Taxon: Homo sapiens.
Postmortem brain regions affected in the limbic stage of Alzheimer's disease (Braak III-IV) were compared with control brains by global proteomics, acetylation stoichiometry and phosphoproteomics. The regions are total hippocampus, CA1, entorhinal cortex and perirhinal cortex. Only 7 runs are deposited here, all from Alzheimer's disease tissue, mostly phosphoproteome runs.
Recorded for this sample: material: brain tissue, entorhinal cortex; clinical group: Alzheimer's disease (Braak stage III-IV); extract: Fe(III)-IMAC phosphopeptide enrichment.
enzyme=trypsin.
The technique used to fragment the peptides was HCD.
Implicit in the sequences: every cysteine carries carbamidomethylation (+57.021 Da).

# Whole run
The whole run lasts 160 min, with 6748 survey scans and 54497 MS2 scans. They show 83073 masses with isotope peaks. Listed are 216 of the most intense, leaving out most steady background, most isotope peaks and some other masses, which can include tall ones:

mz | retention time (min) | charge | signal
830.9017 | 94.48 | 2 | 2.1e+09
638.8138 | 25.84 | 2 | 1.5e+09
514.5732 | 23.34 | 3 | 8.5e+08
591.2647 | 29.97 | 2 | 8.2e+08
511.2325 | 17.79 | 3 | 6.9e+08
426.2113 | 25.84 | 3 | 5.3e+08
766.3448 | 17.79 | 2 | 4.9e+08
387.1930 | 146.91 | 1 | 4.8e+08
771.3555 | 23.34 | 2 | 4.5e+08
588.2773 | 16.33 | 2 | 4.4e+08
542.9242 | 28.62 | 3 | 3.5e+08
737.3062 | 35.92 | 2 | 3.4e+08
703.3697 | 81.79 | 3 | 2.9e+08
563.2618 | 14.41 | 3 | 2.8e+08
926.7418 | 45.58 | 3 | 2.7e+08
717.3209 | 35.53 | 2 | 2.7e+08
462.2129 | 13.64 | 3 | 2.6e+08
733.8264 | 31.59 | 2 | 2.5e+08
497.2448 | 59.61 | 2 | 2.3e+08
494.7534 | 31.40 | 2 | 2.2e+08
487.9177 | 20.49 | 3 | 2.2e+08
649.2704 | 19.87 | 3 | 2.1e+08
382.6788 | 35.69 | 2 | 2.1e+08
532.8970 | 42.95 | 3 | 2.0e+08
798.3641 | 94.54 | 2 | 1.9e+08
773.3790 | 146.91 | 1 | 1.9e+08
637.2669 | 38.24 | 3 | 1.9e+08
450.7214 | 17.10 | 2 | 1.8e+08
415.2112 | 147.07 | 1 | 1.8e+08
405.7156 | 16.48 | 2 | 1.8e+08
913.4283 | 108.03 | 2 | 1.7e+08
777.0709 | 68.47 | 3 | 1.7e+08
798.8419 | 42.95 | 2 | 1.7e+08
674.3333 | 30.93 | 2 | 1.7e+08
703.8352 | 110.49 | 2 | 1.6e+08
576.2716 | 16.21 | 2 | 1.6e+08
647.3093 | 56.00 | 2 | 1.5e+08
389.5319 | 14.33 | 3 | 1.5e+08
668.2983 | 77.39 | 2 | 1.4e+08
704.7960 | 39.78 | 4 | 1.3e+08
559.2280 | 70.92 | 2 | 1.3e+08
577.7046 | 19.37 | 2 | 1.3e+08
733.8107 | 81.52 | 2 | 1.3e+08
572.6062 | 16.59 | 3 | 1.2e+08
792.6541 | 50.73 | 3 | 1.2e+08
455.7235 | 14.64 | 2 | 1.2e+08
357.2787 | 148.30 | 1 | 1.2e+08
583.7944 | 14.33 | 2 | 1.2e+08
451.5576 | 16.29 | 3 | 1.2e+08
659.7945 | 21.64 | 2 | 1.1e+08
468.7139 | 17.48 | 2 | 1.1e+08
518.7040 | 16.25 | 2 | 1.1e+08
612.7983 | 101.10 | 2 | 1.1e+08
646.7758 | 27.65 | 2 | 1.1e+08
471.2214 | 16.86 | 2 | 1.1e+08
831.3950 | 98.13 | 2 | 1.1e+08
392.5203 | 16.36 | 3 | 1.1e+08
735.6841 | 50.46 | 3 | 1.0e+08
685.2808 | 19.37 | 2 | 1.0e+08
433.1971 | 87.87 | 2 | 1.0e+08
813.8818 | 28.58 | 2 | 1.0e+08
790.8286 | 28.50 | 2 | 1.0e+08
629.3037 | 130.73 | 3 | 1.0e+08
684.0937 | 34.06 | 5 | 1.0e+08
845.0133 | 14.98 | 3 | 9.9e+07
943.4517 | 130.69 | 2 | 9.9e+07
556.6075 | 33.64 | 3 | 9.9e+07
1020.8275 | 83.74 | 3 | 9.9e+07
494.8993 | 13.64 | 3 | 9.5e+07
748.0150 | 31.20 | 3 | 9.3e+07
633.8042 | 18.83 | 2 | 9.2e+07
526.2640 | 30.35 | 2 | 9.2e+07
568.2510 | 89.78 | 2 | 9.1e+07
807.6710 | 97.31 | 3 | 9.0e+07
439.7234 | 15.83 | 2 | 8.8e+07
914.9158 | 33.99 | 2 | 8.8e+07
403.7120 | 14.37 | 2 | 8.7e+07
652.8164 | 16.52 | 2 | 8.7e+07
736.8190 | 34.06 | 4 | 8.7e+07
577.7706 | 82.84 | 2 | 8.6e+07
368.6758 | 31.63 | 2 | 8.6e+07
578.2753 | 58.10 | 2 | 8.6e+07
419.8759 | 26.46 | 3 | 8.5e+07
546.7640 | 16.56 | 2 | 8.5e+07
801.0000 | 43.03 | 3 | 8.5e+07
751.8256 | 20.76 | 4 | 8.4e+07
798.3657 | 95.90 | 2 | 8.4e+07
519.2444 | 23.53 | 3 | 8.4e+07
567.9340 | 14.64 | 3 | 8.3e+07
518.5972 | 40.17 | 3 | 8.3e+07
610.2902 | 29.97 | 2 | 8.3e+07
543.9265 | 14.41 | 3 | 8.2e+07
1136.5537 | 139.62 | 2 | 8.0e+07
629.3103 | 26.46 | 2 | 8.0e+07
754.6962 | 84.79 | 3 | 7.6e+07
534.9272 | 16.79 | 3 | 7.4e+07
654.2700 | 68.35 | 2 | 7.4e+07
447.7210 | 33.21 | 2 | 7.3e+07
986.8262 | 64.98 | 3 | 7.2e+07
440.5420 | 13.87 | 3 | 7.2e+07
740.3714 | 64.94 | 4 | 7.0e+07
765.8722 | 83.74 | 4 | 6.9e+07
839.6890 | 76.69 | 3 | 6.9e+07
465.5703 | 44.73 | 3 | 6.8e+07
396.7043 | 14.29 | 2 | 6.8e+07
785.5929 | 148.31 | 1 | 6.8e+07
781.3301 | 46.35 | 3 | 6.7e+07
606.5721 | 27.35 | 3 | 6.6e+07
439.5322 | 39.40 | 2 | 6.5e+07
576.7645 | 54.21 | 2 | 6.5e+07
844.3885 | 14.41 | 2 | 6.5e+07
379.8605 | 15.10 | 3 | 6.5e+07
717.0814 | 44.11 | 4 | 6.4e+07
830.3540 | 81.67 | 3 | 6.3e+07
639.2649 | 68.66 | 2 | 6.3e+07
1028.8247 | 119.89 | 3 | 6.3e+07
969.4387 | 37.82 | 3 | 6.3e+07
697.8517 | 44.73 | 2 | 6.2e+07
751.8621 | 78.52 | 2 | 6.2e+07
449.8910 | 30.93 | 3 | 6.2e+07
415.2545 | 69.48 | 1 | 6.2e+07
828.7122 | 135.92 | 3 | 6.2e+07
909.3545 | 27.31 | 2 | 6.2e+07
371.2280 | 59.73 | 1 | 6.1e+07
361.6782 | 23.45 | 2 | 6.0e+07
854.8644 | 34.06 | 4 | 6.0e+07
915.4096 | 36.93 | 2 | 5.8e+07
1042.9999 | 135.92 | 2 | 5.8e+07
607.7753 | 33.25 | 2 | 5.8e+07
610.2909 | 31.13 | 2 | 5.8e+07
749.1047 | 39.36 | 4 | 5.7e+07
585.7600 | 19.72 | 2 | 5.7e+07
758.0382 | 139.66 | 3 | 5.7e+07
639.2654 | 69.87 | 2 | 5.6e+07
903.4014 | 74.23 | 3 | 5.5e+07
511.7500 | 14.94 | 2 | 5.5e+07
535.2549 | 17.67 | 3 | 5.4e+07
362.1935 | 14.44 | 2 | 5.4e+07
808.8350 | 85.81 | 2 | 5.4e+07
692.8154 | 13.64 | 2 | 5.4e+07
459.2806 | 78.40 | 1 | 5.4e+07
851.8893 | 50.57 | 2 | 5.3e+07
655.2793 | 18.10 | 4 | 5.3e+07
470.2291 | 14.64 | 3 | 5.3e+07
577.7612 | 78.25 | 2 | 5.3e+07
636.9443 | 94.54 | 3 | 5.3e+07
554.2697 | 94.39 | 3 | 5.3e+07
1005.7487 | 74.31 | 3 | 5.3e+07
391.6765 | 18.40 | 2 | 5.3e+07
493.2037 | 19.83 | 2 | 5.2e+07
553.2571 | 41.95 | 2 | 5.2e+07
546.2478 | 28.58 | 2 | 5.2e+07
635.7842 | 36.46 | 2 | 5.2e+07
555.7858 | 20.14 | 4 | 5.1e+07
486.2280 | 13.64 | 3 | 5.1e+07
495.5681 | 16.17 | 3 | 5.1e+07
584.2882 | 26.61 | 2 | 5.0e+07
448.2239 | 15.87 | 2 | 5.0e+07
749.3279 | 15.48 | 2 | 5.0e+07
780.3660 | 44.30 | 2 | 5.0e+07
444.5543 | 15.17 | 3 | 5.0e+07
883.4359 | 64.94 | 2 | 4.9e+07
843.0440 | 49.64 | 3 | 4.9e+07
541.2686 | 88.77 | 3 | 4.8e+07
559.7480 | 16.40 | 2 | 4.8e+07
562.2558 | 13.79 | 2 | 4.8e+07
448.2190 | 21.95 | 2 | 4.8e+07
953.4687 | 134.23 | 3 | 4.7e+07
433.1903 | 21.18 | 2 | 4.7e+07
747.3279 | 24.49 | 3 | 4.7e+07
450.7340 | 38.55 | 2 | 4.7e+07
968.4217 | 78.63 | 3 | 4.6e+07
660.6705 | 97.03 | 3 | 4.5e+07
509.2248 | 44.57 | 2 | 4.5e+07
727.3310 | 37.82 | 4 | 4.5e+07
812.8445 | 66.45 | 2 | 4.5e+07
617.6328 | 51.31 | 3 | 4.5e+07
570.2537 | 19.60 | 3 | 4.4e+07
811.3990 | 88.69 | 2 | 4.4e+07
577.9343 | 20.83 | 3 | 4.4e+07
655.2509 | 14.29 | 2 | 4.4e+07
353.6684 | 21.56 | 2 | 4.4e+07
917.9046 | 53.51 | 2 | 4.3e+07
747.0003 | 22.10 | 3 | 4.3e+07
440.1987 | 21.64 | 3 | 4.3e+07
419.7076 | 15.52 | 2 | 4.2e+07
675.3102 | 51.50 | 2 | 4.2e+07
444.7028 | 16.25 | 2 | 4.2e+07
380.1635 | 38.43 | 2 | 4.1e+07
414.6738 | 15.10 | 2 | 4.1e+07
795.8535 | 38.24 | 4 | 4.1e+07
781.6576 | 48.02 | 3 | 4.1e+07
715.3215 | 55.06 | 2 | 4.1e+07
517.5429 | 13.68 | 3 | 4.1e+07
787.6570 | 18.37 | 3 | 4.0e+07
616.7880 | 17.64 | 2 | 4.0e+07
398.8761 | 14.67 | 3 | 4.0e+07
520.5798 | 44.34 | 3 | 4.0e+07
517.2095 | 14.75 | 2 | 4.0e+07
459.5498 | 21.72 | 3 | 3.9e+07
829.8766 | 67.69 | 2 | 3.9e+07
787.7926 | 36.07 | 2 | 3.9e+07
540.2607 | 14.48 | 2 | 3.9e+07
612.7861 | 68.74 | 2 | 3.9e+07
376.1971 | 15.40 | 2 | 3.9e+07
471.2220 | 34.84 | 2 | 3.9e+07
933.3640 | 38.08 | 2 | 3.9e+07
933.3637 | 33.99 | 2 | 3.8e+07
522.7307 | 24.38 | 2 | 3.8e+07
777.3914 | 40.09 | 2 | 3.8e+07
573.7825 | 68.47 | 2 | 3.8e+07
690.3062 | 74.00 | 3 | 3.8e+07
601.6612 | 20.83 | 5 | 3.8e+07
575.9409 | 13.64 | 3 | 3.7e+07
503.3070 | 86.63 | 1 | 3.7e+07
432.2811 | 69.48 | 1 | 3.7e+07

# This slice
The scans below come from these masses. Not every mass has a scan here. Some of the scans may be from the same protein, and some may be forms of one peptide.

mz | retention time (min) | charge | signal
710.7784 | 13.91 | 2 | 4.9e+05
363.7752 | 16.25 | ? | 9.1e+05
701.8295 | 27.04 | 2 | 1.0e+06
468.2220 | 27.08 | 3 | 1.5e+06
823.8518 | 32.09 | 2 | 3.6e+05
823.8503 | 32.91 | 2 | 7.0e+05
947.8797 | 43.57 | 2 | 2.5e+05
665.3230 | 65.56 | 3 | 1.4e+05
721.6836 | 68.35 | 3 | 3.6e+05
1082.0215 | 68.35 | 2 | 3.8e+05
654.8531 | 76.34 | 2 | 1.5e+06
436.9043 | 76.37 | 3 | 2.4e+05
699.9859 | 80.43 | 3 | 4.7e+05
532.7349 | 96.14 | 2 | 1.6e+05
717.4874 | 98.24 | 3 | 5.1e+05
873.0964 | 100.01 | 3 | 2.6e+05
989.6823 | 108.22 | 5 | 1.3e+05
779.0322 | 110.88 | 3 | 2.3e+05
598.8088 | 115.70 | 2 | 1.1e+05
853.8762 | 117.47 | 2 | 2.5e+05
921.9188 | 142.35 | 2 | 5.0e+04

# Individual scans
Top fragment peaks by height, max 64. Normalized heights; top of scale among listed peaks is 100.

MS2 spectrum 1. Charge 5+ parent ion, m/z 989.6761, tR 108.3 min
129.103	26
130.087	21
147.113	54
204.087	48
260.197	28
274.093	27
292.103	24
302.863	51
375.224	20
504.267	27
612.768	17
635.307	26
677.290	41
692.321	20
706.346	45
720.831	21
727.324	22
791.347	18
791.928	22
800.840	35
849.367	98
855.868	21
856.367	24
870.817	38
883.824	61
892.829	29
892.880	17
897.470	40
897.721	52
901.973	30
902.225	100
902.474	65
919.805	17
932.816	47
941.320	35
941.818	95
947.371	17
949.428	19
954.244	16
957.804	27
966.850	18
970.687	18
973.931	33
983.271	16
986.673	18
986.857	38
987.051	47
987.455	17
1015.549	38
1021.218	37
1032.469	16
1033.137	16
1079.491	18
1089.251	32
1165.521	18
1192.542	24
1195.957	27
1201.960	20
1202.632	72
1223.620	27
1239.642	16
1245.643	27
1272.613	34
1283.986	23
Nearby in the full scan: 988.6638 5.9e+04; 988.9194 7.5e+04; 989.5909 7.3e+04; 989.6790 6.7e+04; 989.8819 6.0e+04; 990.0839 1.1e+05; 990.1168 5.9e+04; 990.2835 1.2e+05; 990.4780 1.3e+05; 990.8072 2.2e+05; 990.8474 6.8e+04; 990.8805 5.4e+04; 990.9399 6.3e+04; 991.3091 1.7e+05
Proposed peptides: none found

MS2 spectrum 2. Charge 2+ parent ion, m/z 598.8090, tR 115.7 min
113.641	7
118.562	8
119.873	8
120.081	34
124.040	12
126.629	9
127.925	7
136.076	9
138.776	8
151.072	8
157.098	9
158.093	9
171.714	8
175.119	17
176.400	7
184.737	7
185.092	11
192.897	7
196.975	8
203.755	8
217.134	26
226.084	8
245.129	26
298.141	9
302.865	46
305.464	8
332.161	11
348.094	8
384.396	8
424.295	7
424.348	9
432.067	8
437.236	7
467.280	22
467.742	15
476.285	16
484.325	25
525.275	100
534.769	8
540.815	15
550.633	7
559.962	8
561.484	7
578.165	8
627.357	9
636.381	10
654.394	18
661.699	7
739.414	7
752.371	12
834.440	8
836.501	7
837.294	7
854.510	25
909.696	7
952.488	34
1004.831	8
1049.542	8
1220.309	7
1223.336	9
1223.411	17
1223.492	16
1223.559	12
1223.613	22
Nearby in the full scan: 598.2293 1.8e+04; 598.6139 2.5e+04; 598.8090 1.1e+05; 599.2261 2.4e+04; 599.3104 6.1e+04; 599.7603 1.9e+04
Proposed peptides:
1) FPSLTS[Phospho]PVLR | 0.80
2) FPSLT[Phospho]SPVLR | 0.20
Too few site-determining ions to place the modification firmly.
Marked peaks, assuming the first: [(175.119, "y1"), (484.325, "y4"), (752.371, "y6"), (952.488, "y8"), (1049.542, "y9"), (525.275, "y9^2"), (245.129, "b2"), (332.161, "b3"), (158.093, "y1-NH3"), (654.394, "y6-H3PO4"), (854.510, "y8-H3PO4"), (467.742, "y8-H2O^2"), (476.285, "y9-H3PO4^2"), (217.134, "a2"), (157.098, "internal PS-CO"), (185.092, "internal PS"), (120.081, "immonium F")]

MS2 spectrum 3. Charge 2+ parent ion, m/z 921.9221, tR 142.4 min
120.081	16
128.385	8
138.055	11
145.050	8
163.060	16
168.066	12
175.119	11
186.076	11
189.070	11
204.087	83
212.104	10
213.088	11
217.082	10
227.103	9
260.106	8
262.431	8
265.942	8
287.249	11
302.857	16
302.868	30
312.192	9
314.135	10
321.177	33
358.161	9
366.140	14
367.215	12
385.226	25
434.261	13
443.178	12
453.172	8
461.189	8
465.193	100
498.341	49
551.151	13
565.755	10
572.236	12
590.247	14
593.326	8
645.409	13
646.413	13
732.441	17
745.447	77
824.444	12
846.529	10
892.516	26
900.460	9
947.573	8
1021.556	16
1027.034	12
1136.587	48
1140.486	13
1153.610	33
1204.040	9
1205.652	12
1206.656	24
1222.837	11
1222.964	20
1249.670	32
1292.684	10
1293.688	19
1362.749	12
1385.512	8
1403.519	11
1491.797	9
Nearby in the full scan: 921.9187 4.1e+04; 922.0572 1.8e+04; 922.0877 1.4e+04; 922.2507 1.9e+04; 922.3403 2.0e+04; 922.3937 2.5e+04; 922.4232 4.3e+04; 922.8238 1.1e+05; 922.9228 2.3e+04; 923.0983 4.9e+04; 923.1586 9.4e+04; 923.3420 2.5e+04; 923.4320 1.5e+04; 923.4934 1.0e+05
Proposed peptides:
1) [Gln->pyro-Glu]-QGSNT[Phospho]SGSDTLSFPLLR | 0.70
2) [Gln->pyro-Glu]-QGS[Phospho]NTSGSDTLSFPLLR | 0.20
Too few site-determining ions to place the modification firmly.
Marked peaks, assuming the first: [(175.119, "y1"), (498.341, "y4"), (645.409, "y5"), (732.441, "y6"), (1205.652, "y11"), (1292.684, "y12"), (551.151, "b5"), (453.172, "b5-H3PO4"), (120.081, "immonium F")]

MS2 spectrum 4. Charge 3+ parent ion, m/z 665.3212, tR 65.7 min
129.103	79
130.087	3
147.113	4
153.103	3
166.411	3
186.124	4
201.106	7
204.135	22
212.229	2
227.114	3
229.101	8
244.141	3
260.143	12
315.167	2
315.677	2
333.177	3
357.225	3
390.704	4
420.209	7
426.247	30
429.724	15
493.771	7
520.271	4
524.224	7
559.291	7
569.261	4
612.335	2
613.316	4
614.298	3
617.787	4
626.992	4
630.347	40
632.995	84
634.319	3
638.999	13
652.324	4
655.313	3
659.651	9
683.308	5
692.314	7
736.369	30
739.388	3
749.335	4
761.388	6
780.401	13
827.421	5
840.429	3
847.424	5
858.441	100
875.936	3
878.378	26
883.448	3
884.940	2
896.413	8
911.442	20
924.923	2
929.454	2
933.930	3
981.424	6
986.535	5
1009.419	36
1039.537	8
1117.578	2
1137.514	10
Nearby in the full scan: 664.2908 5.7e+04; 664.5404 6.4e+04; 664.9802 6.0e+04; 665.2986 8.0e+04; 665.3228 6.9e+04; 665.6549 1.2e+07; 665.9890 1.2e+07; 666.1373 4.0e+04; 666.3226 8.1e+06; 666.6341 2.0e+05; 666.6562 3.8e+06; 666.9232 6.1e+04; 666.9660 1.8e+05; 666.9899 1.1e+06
Proposed peptides: none found

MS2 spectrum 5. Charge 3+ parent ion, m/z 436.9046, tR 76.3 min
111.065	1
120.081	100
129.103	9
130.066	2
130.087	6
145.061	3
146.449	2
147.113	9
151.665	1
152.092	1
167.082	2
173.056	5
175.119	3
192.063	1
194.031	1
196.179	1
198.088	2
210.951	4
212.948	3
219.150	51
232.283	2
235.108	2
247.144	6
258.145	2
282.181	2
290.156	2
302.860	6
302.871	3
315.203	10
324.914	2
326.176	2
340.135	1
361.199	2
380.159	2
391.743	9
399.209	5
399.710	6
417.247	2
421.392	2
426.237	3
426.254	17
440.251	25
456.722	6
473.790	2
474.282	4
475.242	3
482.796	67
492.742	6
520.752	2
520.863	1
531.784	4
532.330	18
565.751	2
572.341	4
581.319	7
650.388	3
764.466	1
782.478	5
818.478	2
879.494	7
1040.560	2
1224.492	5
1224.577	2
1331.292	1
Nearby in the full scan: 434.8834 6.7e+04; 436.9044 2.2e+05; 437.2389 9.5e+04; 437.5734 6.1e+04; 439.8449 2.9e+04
Proposed peptides:
1) FVLS[Phospho]PIKEPAK | 0.99
Marked peaks: [(147.113, "y1"), (315.203, "y3"), (572.341, "y5"), (782.478, "y7"), (391.743, "y7^2"), (475.242, "y8^2"), (531.784, "y9^2"), (581.319, "y10^2"), (247.144, "b2"), (129.103, "y1-H2O"), (130.087, "y1-NH3"), (426.237, "y4-H2O"), (764.466, "y7-H2O"), (426.254, "y8-H3PO4^2"), (482.796, "y9-H3PO4^2"), (532.330, "y10-H3PO4^2"), (219.150, "a2"), (258.145, "internal KE"), (380.159, "internal VLS[Phospho]"), (120.081, "immonium F")]

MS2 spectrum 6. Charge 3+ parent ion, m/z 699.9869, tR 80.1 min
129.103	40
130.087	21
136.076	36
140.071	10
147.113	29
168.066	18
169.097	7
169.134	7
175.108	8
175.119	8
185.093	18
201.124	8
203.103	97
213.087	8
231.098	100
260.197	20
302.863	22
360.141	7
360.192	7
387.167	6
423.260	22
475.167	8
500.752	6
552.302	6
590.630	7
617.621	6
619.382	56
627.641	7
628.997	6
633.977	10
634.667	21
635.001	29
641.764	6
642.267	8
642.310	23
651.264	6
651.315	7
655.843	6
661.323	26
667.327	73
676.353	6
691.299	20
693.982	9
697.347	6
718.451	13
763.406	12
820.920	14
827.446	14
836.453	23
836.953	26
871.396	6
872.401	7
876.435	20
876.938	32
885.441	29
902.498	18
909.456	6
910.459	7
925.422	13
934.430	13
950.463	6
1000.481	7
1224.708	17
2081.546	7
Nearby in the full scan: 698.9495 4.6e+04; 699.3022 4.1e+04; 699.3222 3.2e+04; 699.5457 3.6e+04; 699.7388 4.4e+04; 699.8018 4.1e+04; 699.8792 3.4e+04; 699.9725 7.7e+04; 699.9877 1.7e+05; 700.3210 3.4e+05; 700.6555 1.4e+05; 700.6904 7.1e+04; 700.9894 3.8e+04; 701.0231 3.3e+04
Proposed peptides:
1) TEEDSKS[Phospho]IKS[Phospho]DVPVYLK | 0.95
Marked peaks: [(147.113, "y1"), (260.197, "y2"), (423.260, "y3"), (619.382, "y5"), (718.451, "y6"), (1000.481, "y8"), (934.430, "y15^2"), (231.098, "b2"), (360.141, "b3"), (475.167, "b4"), (129.103, "y1-H2O"), (130.087, "y1-NH3"), (902.498, "y8-H3PO4"), (655.843, "y11-H3PO4^2"), (763.406, "y13-H3PO4^2"), (820.920, "y14-H3PO4^2"), (885.441, "y15-H3PO4^2"), (925.422, "y15-H2O^2"), (213.087, "b2-H2O"), (872.401, "b8-H3PO4"), (500.752, "b9-H3PO4^2"), (641.764, "b11-H3PO4^2"), (691.299, "b12-H3PO4^2"), (203.103, "a2"), (667.327, "precursor-H3PO4^3"), (693.982, "precursor-H2O^3"), (360.192, "internal PVY"), (136.076, "immonium Y"), (642.267, "b11-H3PO4^2 isotope")]

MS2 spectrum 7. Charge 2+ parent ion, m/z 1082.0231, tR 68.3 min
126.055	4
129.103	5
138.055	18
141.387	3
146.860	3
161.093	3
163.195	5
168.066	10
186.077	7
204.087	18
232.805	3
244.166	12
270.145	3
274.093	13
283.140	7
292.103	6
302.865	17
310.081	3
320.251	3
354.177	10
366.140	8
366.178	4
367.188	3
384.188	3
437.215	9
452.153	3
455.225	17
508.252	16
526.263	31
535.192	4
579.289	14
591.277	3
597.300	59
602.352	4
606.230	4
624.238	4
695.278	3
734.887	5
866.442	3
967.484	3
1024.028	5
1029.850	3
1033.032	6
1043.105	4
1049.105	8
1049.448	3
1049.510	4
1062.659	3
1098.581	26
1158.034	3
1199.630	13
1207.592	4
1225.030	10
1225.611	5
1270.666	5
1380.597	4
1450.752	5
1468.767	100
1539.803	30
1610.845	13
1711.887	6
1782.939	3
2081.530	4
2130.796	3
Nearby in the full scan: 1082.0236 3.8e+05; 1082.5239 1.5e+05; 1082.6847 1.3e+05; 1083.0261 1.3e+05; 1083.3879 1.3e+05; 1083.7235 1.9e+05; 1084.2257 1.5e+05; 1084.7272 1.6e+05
Proposed peptides:
1) AAS[Phospho]AATAAPTATPAAQESGTIPK | 0.99
Marked peaks: [(244.166, "y2"), (602.352, "y6"), (1098.581, "y11"), (1199.630, "y12"), (1270.666, "y13"), (1468.767, "y15"), (734.887, "y15^2"), (1539.803, "y16"), (1610.845, "y17"), (1711.887, "y18"), (1782.939, "y19"), (310.081, "b3"), (452.153, "b5"), (624.238, "b7"), (695.278, "b8"), (129.103, "y1-H2O"), (1450.752, "y15-H2O"), (283.140, "b4-H3PO4"), (354.177, "b5-H3PO4"), (455.225, "b6-H3PO4"), (535.192, "b6-H2O"), (526.263, "b7-H3PO4"), (606.230, "b7-H2O"), (597.300, "b8-H3PO4"), (866.442, "b11-H3PO4"), (967.484, "b12-H3PO4"), (1033.032, "precursor-H3PO4^2"), (270.145, "internal APT")]

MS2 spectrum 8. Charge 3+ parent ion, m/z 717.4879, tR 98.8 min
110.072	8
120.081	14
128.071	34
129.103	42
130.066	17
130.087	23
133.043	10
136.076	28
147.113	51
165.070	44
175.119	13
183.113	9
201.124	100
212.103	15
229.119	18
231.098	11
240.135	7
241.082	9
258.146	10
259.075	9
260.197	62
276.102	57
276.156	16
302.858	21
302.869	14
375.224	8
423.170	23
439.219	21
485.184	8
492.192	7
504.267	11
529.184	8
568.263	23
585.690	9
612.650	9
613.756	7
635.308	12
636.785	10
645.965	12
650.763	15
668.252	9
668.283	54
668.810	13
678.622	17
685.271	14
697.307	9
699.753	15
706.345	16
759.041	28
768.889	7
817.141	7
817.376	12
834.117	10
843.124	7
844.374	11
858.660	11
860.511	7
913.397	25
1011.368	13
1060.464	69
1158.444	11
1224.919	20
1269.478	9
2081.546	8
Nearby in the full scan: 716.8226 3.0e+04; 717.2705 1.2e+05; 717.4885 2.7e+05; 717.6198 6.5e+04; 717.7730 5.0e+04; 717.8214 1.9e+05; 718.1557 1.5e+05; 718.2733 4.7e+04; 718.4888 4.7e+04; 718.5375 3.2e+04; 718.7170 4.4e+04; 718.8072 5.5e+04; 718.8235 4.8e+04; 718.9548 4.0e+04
Proposed peptides: unknown

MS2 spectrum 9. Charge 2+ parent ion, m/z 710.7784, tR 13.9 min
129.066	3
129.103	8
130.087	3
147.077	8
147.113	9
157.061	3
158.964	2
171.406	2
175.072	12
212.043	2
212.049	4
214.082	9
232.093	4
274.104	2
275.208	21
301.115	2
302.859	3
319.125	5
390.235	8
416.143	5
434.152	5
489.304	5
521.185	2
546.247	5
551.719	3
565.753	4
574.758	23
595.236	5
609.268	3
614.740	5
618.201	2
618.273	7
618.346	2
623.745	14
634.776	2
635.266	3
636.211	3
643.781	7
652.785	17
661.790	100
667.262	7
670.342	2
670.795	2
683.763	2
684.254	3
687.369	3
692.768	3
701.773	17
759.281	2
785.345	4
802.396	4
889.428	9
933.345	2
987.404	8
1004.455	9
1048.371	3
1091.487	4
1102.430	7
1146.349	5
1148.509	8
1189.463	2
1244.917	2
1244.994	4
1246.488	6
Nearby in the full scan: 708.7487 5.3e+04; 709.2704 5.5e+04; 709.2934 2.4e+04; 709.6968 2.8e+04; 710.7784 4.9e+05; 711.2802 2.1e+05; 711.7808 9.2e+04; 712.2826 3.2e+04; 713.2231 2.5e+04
Proposed peptides:
1) SSGSDSDS[Phospho]EVDKK | 0.99
Marked peaks: [(147.113, "y1"), (275.208, "y2"), (390.235, "y3"), (489.304, "y4"), (618.346, "y5"), (785.345, "y6"), (987.404, "y8"), (1102.430, "y9"), (551.719, "y9^2"), (1189.463, "y10"), (595.236, "y10^2"), (1246.488, "y11"), (623.745, "y11^2"), (667.262, "y12^2"), (175.072, "b2"), (232.093, "b3"), (319.125, "b4"), (434.152, "b5"), (521.185, "b6"), (636.211, "b7"), (1146.349, "b11"), (129.103, "y1-H2O"), (130.087, "y1-NH3"), (687.369, "y6-H3PO4"), (802.396, "y7-H3PO4"), (889.428, "y8-H3PO4"), (1004.455, "y9-H3PO4"), (1091.487, "y10-H3PO4"), (546.247, "y10-H3PO4^2"), (1148.509, "y11-H3PO4"), (574.758, "y11-H3PO4^2"), (614.740, "y11-H2O^2"), (618.273, "y12-H3PO4^2"), (157.061, "b2-H2O"), (214.082, "b3-H2O"), (301.115, "b4-H2O"), (416.143, "b5-H2O"), (618.201, "b7-H2O"), (933.345, "b10-H3PO4"), (1048.371, "b11-H3PO4"), (147.077, "a2"), (661.790, "precursor-H3PO4^2"), (701.773, "precursor-H2O^2")]

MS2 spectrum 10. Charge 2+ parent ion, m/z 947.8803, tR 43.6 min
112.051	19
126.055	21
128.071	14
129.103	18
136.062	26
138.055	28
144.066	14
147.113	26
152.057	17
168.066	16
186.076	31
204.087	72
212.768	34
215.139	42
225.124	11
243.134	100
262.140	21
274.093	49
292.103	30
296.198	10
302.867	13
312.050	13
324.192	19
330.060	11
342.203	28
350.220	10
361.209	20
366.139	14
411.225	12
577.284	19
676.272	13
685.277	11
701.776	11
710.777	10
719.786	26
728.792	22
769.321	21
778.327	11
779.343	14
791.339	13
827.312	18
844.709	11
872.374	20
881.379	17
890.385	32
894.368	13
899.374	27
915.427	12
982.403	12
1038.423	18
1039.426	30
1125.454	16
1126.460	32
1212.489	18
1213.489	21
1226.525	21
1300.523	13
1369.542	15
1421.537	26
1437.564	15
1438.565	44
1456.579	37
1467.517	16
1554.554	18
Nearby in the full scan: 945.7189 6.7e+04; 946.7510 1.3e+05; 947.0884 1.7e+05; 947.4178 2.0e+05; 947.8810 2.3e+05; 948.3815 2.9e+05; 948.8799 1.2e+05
Proposed peptides:
1) ELVSSS[Phospho]SSGSDSDSEVDK | 0.40
2) ELVS[Phospho]SSSSGSDSDSEVDK | 0.35
3) ELVSS[Phospho]SSSGSDSDSEVDK | 0.25
Too few site-determining ions to place the modification firmly.
Marked peaks, assuming the first: [(147.113, "y1"), (262.140, "y2"), (361.209, "y3"), (577.284, "y5"), (779.343, "y7"), (894.368, "y8"), (1038.423, "y10"), (1125.454, "y11"), (1212.489, "y12"), (243.134, "b2"), (342.203, "b3"), (129.103, "y1-H2O"), (225.124, "b2-H2O"), (324.192, "b3-H2O"), (411.225, "b4-H2O"), (215.139, "a2"), (1213.489, "y12 isotope")]

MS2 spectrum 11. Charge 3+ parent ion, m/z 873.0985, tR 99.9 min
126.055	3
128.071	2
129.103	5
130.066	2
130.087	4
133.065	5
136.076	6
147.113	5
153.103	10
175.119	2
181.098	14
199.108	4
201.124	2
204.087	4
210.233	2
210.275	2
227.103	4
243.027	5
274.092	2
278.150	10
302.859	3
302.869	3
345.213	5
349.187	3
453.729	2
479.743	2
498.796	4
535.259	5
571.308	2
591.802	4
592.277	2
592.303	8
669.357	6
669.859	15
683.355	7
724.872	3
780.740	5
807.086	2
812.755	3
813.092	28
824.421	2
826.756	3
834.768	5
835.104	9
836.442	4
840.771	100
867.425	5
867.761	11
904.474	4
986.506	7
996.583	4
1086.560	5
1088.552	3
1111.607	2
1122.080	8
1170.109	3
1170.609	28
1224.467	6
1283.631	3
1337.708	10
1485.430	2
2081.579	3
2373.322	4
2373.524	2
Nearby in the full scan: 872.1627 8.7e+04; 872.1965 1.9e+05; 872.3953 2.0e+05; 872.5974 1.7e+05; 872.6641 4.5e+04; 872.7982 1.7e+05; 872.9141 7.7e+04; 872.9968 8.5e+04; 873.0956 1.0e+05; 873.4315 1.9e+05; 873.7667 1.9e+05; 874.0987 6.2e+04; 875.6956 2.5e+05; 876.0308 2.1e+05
Proposed peptides:
1) TPPASLYHGY[Phospho]LPEN[Deamidated]GVLRPEPTK | 0.90
Marked peaks: [(147.113, "y1"), (345.213, "y3"), (571.308, "y5"), (996.583, "y9"), (498.796, "y9^2"), (1111.607, "y10"), (1337.708, "y12"), (669.357, "y12^2"), (199.108, "b2"), (129.103, "y1-H2O"), (130.087, "y1-NH3"), (181.098, "b2-H2O"), (278.150, "b3-H2O"), (349.187, "b4-H2O"), (453.729, "b9-H2O^2"), (136.076, "immonium Y")]

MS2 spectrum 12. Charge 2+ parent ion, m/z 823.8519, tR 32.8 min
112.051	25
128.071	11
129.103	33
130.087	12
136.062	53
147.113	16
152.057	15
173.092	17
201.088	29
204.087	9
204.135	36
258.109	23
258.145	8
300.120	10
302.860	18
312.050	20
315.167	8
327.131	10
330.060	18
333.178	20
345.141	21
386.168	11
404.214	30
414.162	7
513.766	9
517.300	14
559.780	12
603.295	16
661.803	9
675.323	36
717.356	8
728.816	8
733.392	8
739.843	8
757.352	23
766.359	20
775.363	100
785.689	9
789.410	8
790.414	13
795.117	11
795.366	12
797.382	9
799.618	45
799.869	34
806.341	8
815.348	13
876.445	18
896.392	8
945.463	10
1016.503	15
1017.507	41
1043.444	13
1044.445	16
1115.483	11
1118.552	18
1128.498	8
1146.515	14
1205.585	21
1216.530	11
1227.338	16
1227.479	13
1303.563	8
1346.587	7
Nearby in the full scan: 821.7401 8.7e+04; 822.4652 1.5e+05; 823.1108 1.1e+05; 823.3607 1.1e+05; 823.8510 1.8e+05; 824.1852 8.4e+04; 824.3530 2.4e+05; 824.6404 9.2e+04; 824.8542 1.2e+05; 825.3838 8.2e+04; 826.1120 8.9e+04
Proposed peptides:
1) AEGSSTAS[Phospho]SGSQLAEGK | 0.98
Marked peaks: [(147.113, "y1"), (204.135, "y2"), (333.178, "y3"), (404.214, "y4"), (517.300, "y5"), (789.410, "y8"), (876.445, "y9"), (1043.444, "y10"), (201.088, "b2"), (258.109, "b3"), (345.141, "b4"), (129.103, "y1-H2O"), (130.087, "y1-NH3"), (315.167, "y3-H2O"), (945.463, "y10-H3PO4"), (1016.503, "y11-H3PO4"), (327.131, "b4-H2O"), (414.162, "b5-H2O"), (173.092, "a2"), (1044.445, "y10 isotope")]

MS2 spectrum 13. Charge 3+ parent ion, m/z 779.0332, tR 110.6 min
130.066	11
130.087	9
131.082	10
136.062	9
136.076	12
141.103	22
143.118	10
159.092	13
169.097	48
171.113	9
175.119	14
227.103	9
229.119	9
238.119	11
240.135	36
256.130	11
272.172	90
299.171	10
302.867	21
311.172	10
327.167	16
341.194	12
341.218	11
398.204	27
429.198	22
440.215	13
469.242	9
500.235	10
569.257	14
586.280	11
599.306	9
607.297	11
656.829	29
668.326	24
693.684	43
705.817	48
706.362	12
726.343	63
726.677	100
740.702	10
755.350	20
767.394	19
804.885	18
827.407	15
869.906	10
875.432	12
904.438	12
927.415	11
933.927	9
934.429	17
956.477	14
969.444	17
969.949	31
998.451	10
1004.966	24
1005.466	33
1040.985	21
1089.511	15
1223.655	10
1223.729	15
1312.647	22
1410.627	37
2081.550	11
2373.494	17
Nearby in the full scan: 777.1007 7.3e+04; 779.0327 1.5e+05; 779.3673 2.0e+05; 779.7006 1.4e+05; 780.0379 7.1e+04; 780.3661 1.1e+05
Proposed peptides:
1) ASPAAAEEVVPEWASCLKS[Phospho]PR | 0.95
Marked peaks: [(175.119, "y1"), (272.172, "y2"), (927.415, "y7"), (998.451, "y8"), (1410.627, "y11"), (705.817, "y11^2"), (755.350, "y12^2"), (804.885, "y13^2"), (933.927, "y15^2"), (969.444, "y16^2"), (1004.966, "y17^2"), (726.343, "y19^3"), (256.130, "b3"), (327.167, "b4"), (398.204, "b5"), (469.242, "b6"), (341.194, "y3-H3PO4"), (1312.647, "y11-H3PO4"), (656.829, "y11-H3PO4^2"), (706.362, "y12-H3PO4^2"), (238.119, "b3-H2O"), (131.082, "a2"), (299.171, "a4"), (240.135, "internal PAA"), (311.172, "internal PAAA"), (429.198, "internal AEEV"), (440.215, "internal PAAAE"), (569.257, "internal PAAAEE"), (159.092, "immonium W"), (726.677, "y19^3 isotope"), (934.429, "y15^2 isotope"), (969.949, "y16^2 isotope"), (1005.466, "y17^2 isotope")]

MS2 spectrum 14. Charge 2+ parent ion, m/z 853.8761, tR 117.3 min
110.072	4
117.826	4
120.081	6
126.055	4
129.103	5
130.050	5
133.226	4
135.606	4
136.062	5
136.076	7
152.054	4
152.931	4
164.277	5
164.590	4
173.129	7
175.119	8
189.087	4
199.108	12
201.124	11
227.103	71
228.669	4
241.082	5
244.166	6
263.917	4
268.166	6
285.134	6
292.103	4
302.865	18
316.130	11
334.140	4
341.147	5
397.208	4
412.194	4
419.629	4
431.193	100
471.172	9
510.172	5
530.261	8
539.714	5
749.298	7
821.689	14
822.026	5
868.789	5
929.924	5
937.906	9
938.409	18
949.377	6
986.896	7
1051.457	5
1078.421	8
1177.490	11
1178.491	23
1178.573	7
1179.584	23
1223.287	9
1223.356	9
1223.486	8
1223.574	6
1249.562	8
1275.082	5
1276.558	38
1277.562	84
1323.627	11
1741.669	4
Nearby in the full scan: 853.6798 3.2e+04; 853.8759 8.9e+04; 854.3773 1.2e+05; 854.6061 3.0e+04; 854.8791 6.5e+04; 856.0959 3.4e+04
Proposed peptides:
1) DRAS[Phospho]PAAAEEVVPEW | 0.99
Marked peaks: [(334.140, "y2"), (431.193, "y3"), (530.261, "y4"), (510.172, "b4"), (749.298, "b7"), (949.377, "b9"), (1078.421, "b10"), (539.714, "b10^2"), (1177.490, "b11"), (1276.558, "b12"), (316.130, "y2-H2O"), (412.194, "b4-H3PO4"), (1178.573, "b12-H3PO4")]

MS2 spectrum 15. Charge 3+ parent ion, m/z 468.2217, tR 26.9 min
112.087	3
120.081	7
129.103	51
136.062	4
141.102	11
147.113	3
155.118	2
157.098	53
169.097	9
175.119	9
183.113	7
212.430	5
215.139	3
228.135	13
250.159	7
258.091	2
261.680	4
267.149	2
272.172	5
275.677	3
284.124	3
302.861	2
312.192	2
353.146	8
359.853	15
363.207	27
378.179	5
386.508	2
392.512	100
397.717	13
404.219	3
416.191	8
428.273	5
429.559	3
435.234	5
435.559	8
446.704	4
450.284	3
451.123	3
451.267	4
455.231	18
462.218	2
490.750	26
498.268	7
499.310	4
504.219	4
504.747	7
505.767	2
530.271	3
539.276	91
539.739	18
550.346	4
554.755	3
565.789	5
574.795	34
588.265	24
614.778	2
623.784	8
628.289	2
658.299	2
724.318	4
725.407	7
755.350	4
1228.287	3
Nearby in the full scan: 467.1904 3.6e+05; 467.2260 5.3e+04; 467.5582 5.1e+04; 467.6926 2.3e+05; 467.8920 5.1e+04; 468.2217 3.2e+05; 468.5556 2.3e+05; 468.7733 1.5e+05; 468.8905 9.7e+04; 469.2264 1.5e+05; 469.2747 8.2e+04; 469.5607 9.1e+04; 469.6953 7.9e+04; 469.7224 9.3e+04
Proposed peptides:
1) GVAPADS[Phospho]PEAPRR | 0.99
Marked peaks: [(175.119, "y1"), (428.273, "y3"), (499.310, "y4"), (250.159, "y4^2"), (725.407, "y6"), (363.207, "y6^2"), (446.704, "y7^2"), (504.219, "y8^2"), (539.739, "y9^2"), (588.265, "y10^2"), (392.512, "y10^3"), (623.784, "y11^2"), (416.191, "y11^3"), (157.098, "b2"), (228.135, "b3"), (614.778, "b12^2"), (397.717, "y7-H3PO4^2"), (455.231, "y8-H3PO4^2"), (490.750, "y9-H3PO4^2"), (539.276, "y10-H3PO4^2"), (574.795, "y11-H3PO4^2"), (565.789, "b12-H3PO4^2"), (129.103, "a2"), (435.559, "precursor-H3PO4^3"), (462.218, "precursor-H2O^3"), (141.102, "internal AP-CO"), (169.097, "internal AP"), (284.124, "internal PAD"), (451.123, "internal PADS[Phospho]"), (112.087, "immonium R-NH3")]

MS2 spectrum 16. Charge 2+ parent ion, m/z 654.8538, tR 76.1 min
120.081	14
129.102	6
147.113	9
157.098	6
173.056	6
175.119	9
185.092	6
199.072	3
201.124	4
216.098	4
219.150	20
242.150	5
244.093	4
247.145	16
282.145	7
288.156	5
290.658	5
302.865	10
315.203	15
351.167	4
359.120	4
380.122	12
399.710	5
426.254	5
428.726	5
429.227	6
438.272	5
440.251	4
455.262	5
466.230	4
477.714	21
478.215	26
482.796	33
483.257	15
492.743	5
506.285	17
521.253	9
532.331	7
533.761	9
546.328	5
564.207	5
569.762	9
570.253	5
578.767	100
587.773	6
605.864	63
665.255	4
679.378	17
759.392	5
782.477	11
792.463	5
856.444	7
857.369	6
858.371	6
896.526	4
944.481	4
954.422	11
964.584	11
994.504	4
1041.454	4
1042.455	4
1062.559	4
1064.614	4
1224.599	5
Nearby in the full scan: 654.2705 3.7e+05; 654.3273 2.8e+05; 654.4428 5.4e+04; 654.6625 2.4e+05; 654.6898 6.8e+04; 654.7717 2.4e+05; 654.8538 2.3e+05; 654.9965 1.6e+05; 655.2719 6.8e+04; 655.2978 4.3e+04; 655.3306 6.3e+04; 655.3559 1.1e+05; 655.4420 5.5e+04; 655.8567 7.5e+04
Same neutral mass as scan 5, at another charge and at about the same time. The peaks in common include scan 5's b2, y1, y3 and y7.
Proposed peptides:
1) FVLS[Phospho]PIKEPAK | 0.99
Marked peaks: [(147.113, "y1"), (315.203, "y3"), (782.477, "y7"), (1062.559, "y9"), (247.145, "b2"), (994.504, "b8"), (129.102, "y1-H2O"), (201.124, "y2-NH3"), (426.254, "y8-H3PO4^2"), (964.584, "y9-H3PO4"), (482.796, "y9-H3PO4^2"), (532.331, "y10-H3PO4^2"), (896.526, "b8-H3PO4"), (1064.614, "b10-H3PO4"), (219.150, "a2"), (605.864, "precursor-H3PO4^2"), (120.081, "immonium F")]

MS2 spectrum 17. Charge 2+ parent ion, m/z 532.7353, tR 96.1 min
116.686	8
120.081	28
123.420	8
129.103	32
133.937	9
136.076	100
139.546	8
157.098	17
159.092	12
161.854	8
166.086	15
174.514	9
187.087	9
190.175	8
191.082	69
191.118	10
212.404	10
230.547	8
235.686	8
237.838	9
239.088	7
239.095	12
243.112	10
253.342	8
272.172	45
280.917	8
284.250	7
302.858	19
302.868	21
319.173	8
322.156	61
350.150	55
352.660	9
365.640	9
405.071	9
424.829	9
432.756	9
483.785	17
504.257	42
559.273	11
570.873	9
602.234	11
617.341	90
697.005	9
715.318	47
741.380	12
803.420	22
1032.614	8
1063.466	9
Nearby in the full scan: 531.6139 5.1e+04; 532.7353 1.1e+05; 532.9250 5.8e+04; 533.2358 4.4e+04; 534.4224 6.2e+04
Proposed peptides:
1) YWIYS[Phospho]PR | 0.35
2) another sequence or form | 0.65
Marked peaks: [(272.172, "y2"), (602.234, "y4"), (715.318, "y5"), (350.150, "b2"), (504.257, "y4-H3PO4"), (617.341, "y5-H3PO4"), (803.420, "y6-H3PO4"), (322.156, "a2"), (136.076, "immonium Y"), (159.092, "immonium W")]

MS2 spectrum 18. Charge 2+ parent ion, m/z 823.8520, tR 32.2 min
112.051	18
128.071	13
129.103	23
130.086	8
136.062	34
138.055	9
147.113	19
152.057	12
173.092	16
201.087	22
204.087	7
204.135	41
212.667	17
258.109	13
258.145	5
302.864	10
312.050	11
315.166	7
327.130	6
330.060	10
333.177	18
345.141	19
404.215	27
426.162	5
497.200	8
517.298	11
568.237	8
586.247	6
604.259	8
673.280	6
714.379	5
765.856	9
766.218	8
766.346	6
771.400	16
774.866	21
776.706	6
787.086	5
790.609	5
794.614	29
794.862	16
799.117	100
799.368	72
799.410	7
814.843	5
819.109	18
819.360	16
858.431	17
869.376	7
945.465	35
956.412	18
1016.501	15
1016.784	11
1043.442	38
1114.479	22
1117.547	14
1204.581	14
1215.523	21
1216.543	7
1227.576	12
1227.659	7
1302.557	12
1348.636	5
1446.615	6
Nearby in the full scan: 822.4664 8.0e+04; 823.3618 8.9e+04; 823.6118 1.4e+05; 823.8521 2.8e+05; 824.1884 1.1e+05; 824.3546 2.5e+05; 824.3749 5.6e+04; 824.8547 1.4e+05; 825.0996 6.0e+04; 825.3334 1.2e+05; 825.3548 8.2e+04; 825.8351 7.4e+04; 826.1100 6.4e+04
The same precursor as scan 12. A modification may sit on another residue here, which would move the fragments between the two sites. Shared peaks include that scan's b3, b4, y1, y2, y3, y4, y5 and y10.
Proposed peptides:
1) AEGSSTASSGS[Phospho]QLAEGK | 0.99
Marked peaks: [(147.113, "y1"), (204.135, "y2"), (333.177, "y3"), (404.215, "y4"), (517.298, "y5"), (869.376, "y8"), (956.412, "y9"), (1043.442, "y10"), (1114.479, "y11"), (1215.523, "y12"), (1302.557, "y13"), (1446.615, "y15"), (201.087, "b2"), (258.109, "b3"), (345.141, "b4"), (604.259, "b7"), (129.103, "y1-H2O"), (130.086, "y1-NH3"), (315.166, "y3-H2O"), (714.379, "y7-H3PO4"), (771.400, "y8-H3PO4"), (858.431, "y9-H3PO4"), (945.465, "y10-H3PO4"), (1016.501, "y11-H3PO4"), (1117.547, "y12-H3PO4"), (1204.581, "y13-H3PO4"), (1348.636, "y15-H3PO4"), (327.130, "b4-H2O"), (586.247, "b7-H2O"), (673.280, "b8-H2O"), (1216.543, "b14-H3PO4"), (173.092, "a2"), (774.866, "precursor-H3PO4^2"), (814.843, "precursor-H2O^2")]

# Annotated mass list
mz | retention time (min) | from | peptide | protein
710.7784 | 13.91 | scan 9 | SSGSDSDS[Phospho]EVDKK | SUB1
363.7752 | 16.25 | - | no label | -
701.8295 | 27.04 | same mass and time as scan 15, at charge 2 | GVAPADS[Phospho]PEAPRR | ANKIB1
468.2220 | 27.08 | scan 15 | GVAPADS[Phospho]PEAPRR | ANKIB1
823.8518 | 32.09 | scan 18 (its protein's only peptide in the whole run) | AEGSSTASSGS[Phospho]QLAEGK | FAM120A (rests on one peptide)
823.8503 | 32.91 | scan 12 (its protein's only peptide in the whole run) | AEGSSTAS[Phospho]SGSQLAEGK | FAM120A (rests on one peptide)
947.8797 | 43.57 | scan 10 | ELVSSS[Phospho]SSGSDSDSEVDK (site uncertain) | SUB1
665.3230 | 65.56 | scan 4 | no label | -
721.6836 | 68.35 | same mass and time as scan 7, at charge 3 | AAS[Phospho]AATAAPTATPAAQESGTIPK | AGPS
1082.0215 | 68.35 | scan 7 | AAS[Phospho]AATAAPTATPAAQESGTIPK | AGPS
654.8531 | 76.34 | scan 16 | FVLS[Phospho]PIKEPAK | SYNPO
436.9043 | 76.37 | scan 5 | FVLS[Phospho]PIKEPAK | SYNPO
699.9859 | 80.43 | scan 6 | TEEDSKS[Phospho]IKS[Phospho]DVPVYLK | CEP170
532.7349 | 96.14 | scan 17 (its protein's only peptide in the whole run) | YWIYS[Phospho]PR (only a guess) | PIP5K1C, if the peptide is right (rests on one peptide)
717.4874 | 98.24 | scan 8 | no label | -
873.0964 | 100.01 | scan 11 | TPPASLYHGY[Phospho]LPEN[Deamidated]GVLRPEPTK | SYNPO
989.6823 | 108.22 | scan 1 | no label | -
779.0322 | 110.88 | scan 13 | ASPAAAEEVVPEWASCLKS[Phospho]PR | SYNPO
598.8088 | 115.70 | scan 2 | FPSLTS[Phospho]PVLR (site uncertain) | NHSL2
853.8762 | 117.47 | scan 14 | DRAS[Phospho]PAAAEEVVPEW | SYNPO
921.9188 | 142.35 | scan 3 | [Gln->pyro-Glu]-QGSNT[Phospho]SGSDTLSFPLLR (site uncertain) | ANKIB1

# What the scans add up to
- Scans 3 and 15: 2 peptides of Ankyrin repeat and IBR domain-containing protein 1 (ANKIB1, Q9P2G1). These scans cover residues 436-452 and 731-743 of its 1089 residues.
- Scans 5, 11, 13, 14 and 16: 4 peptides of Synaptopodin (SYNPO, Q8N3V7). These scans cover residues 682-704, 783-805 and 816-826 of its 929 residues.
- Scans 9 and 10: 2 peptides of Activated RNA polymerase II transcriptional coactivator p15 (SUB1, P53999). These scans cover residues 6-24 of its 127 residues.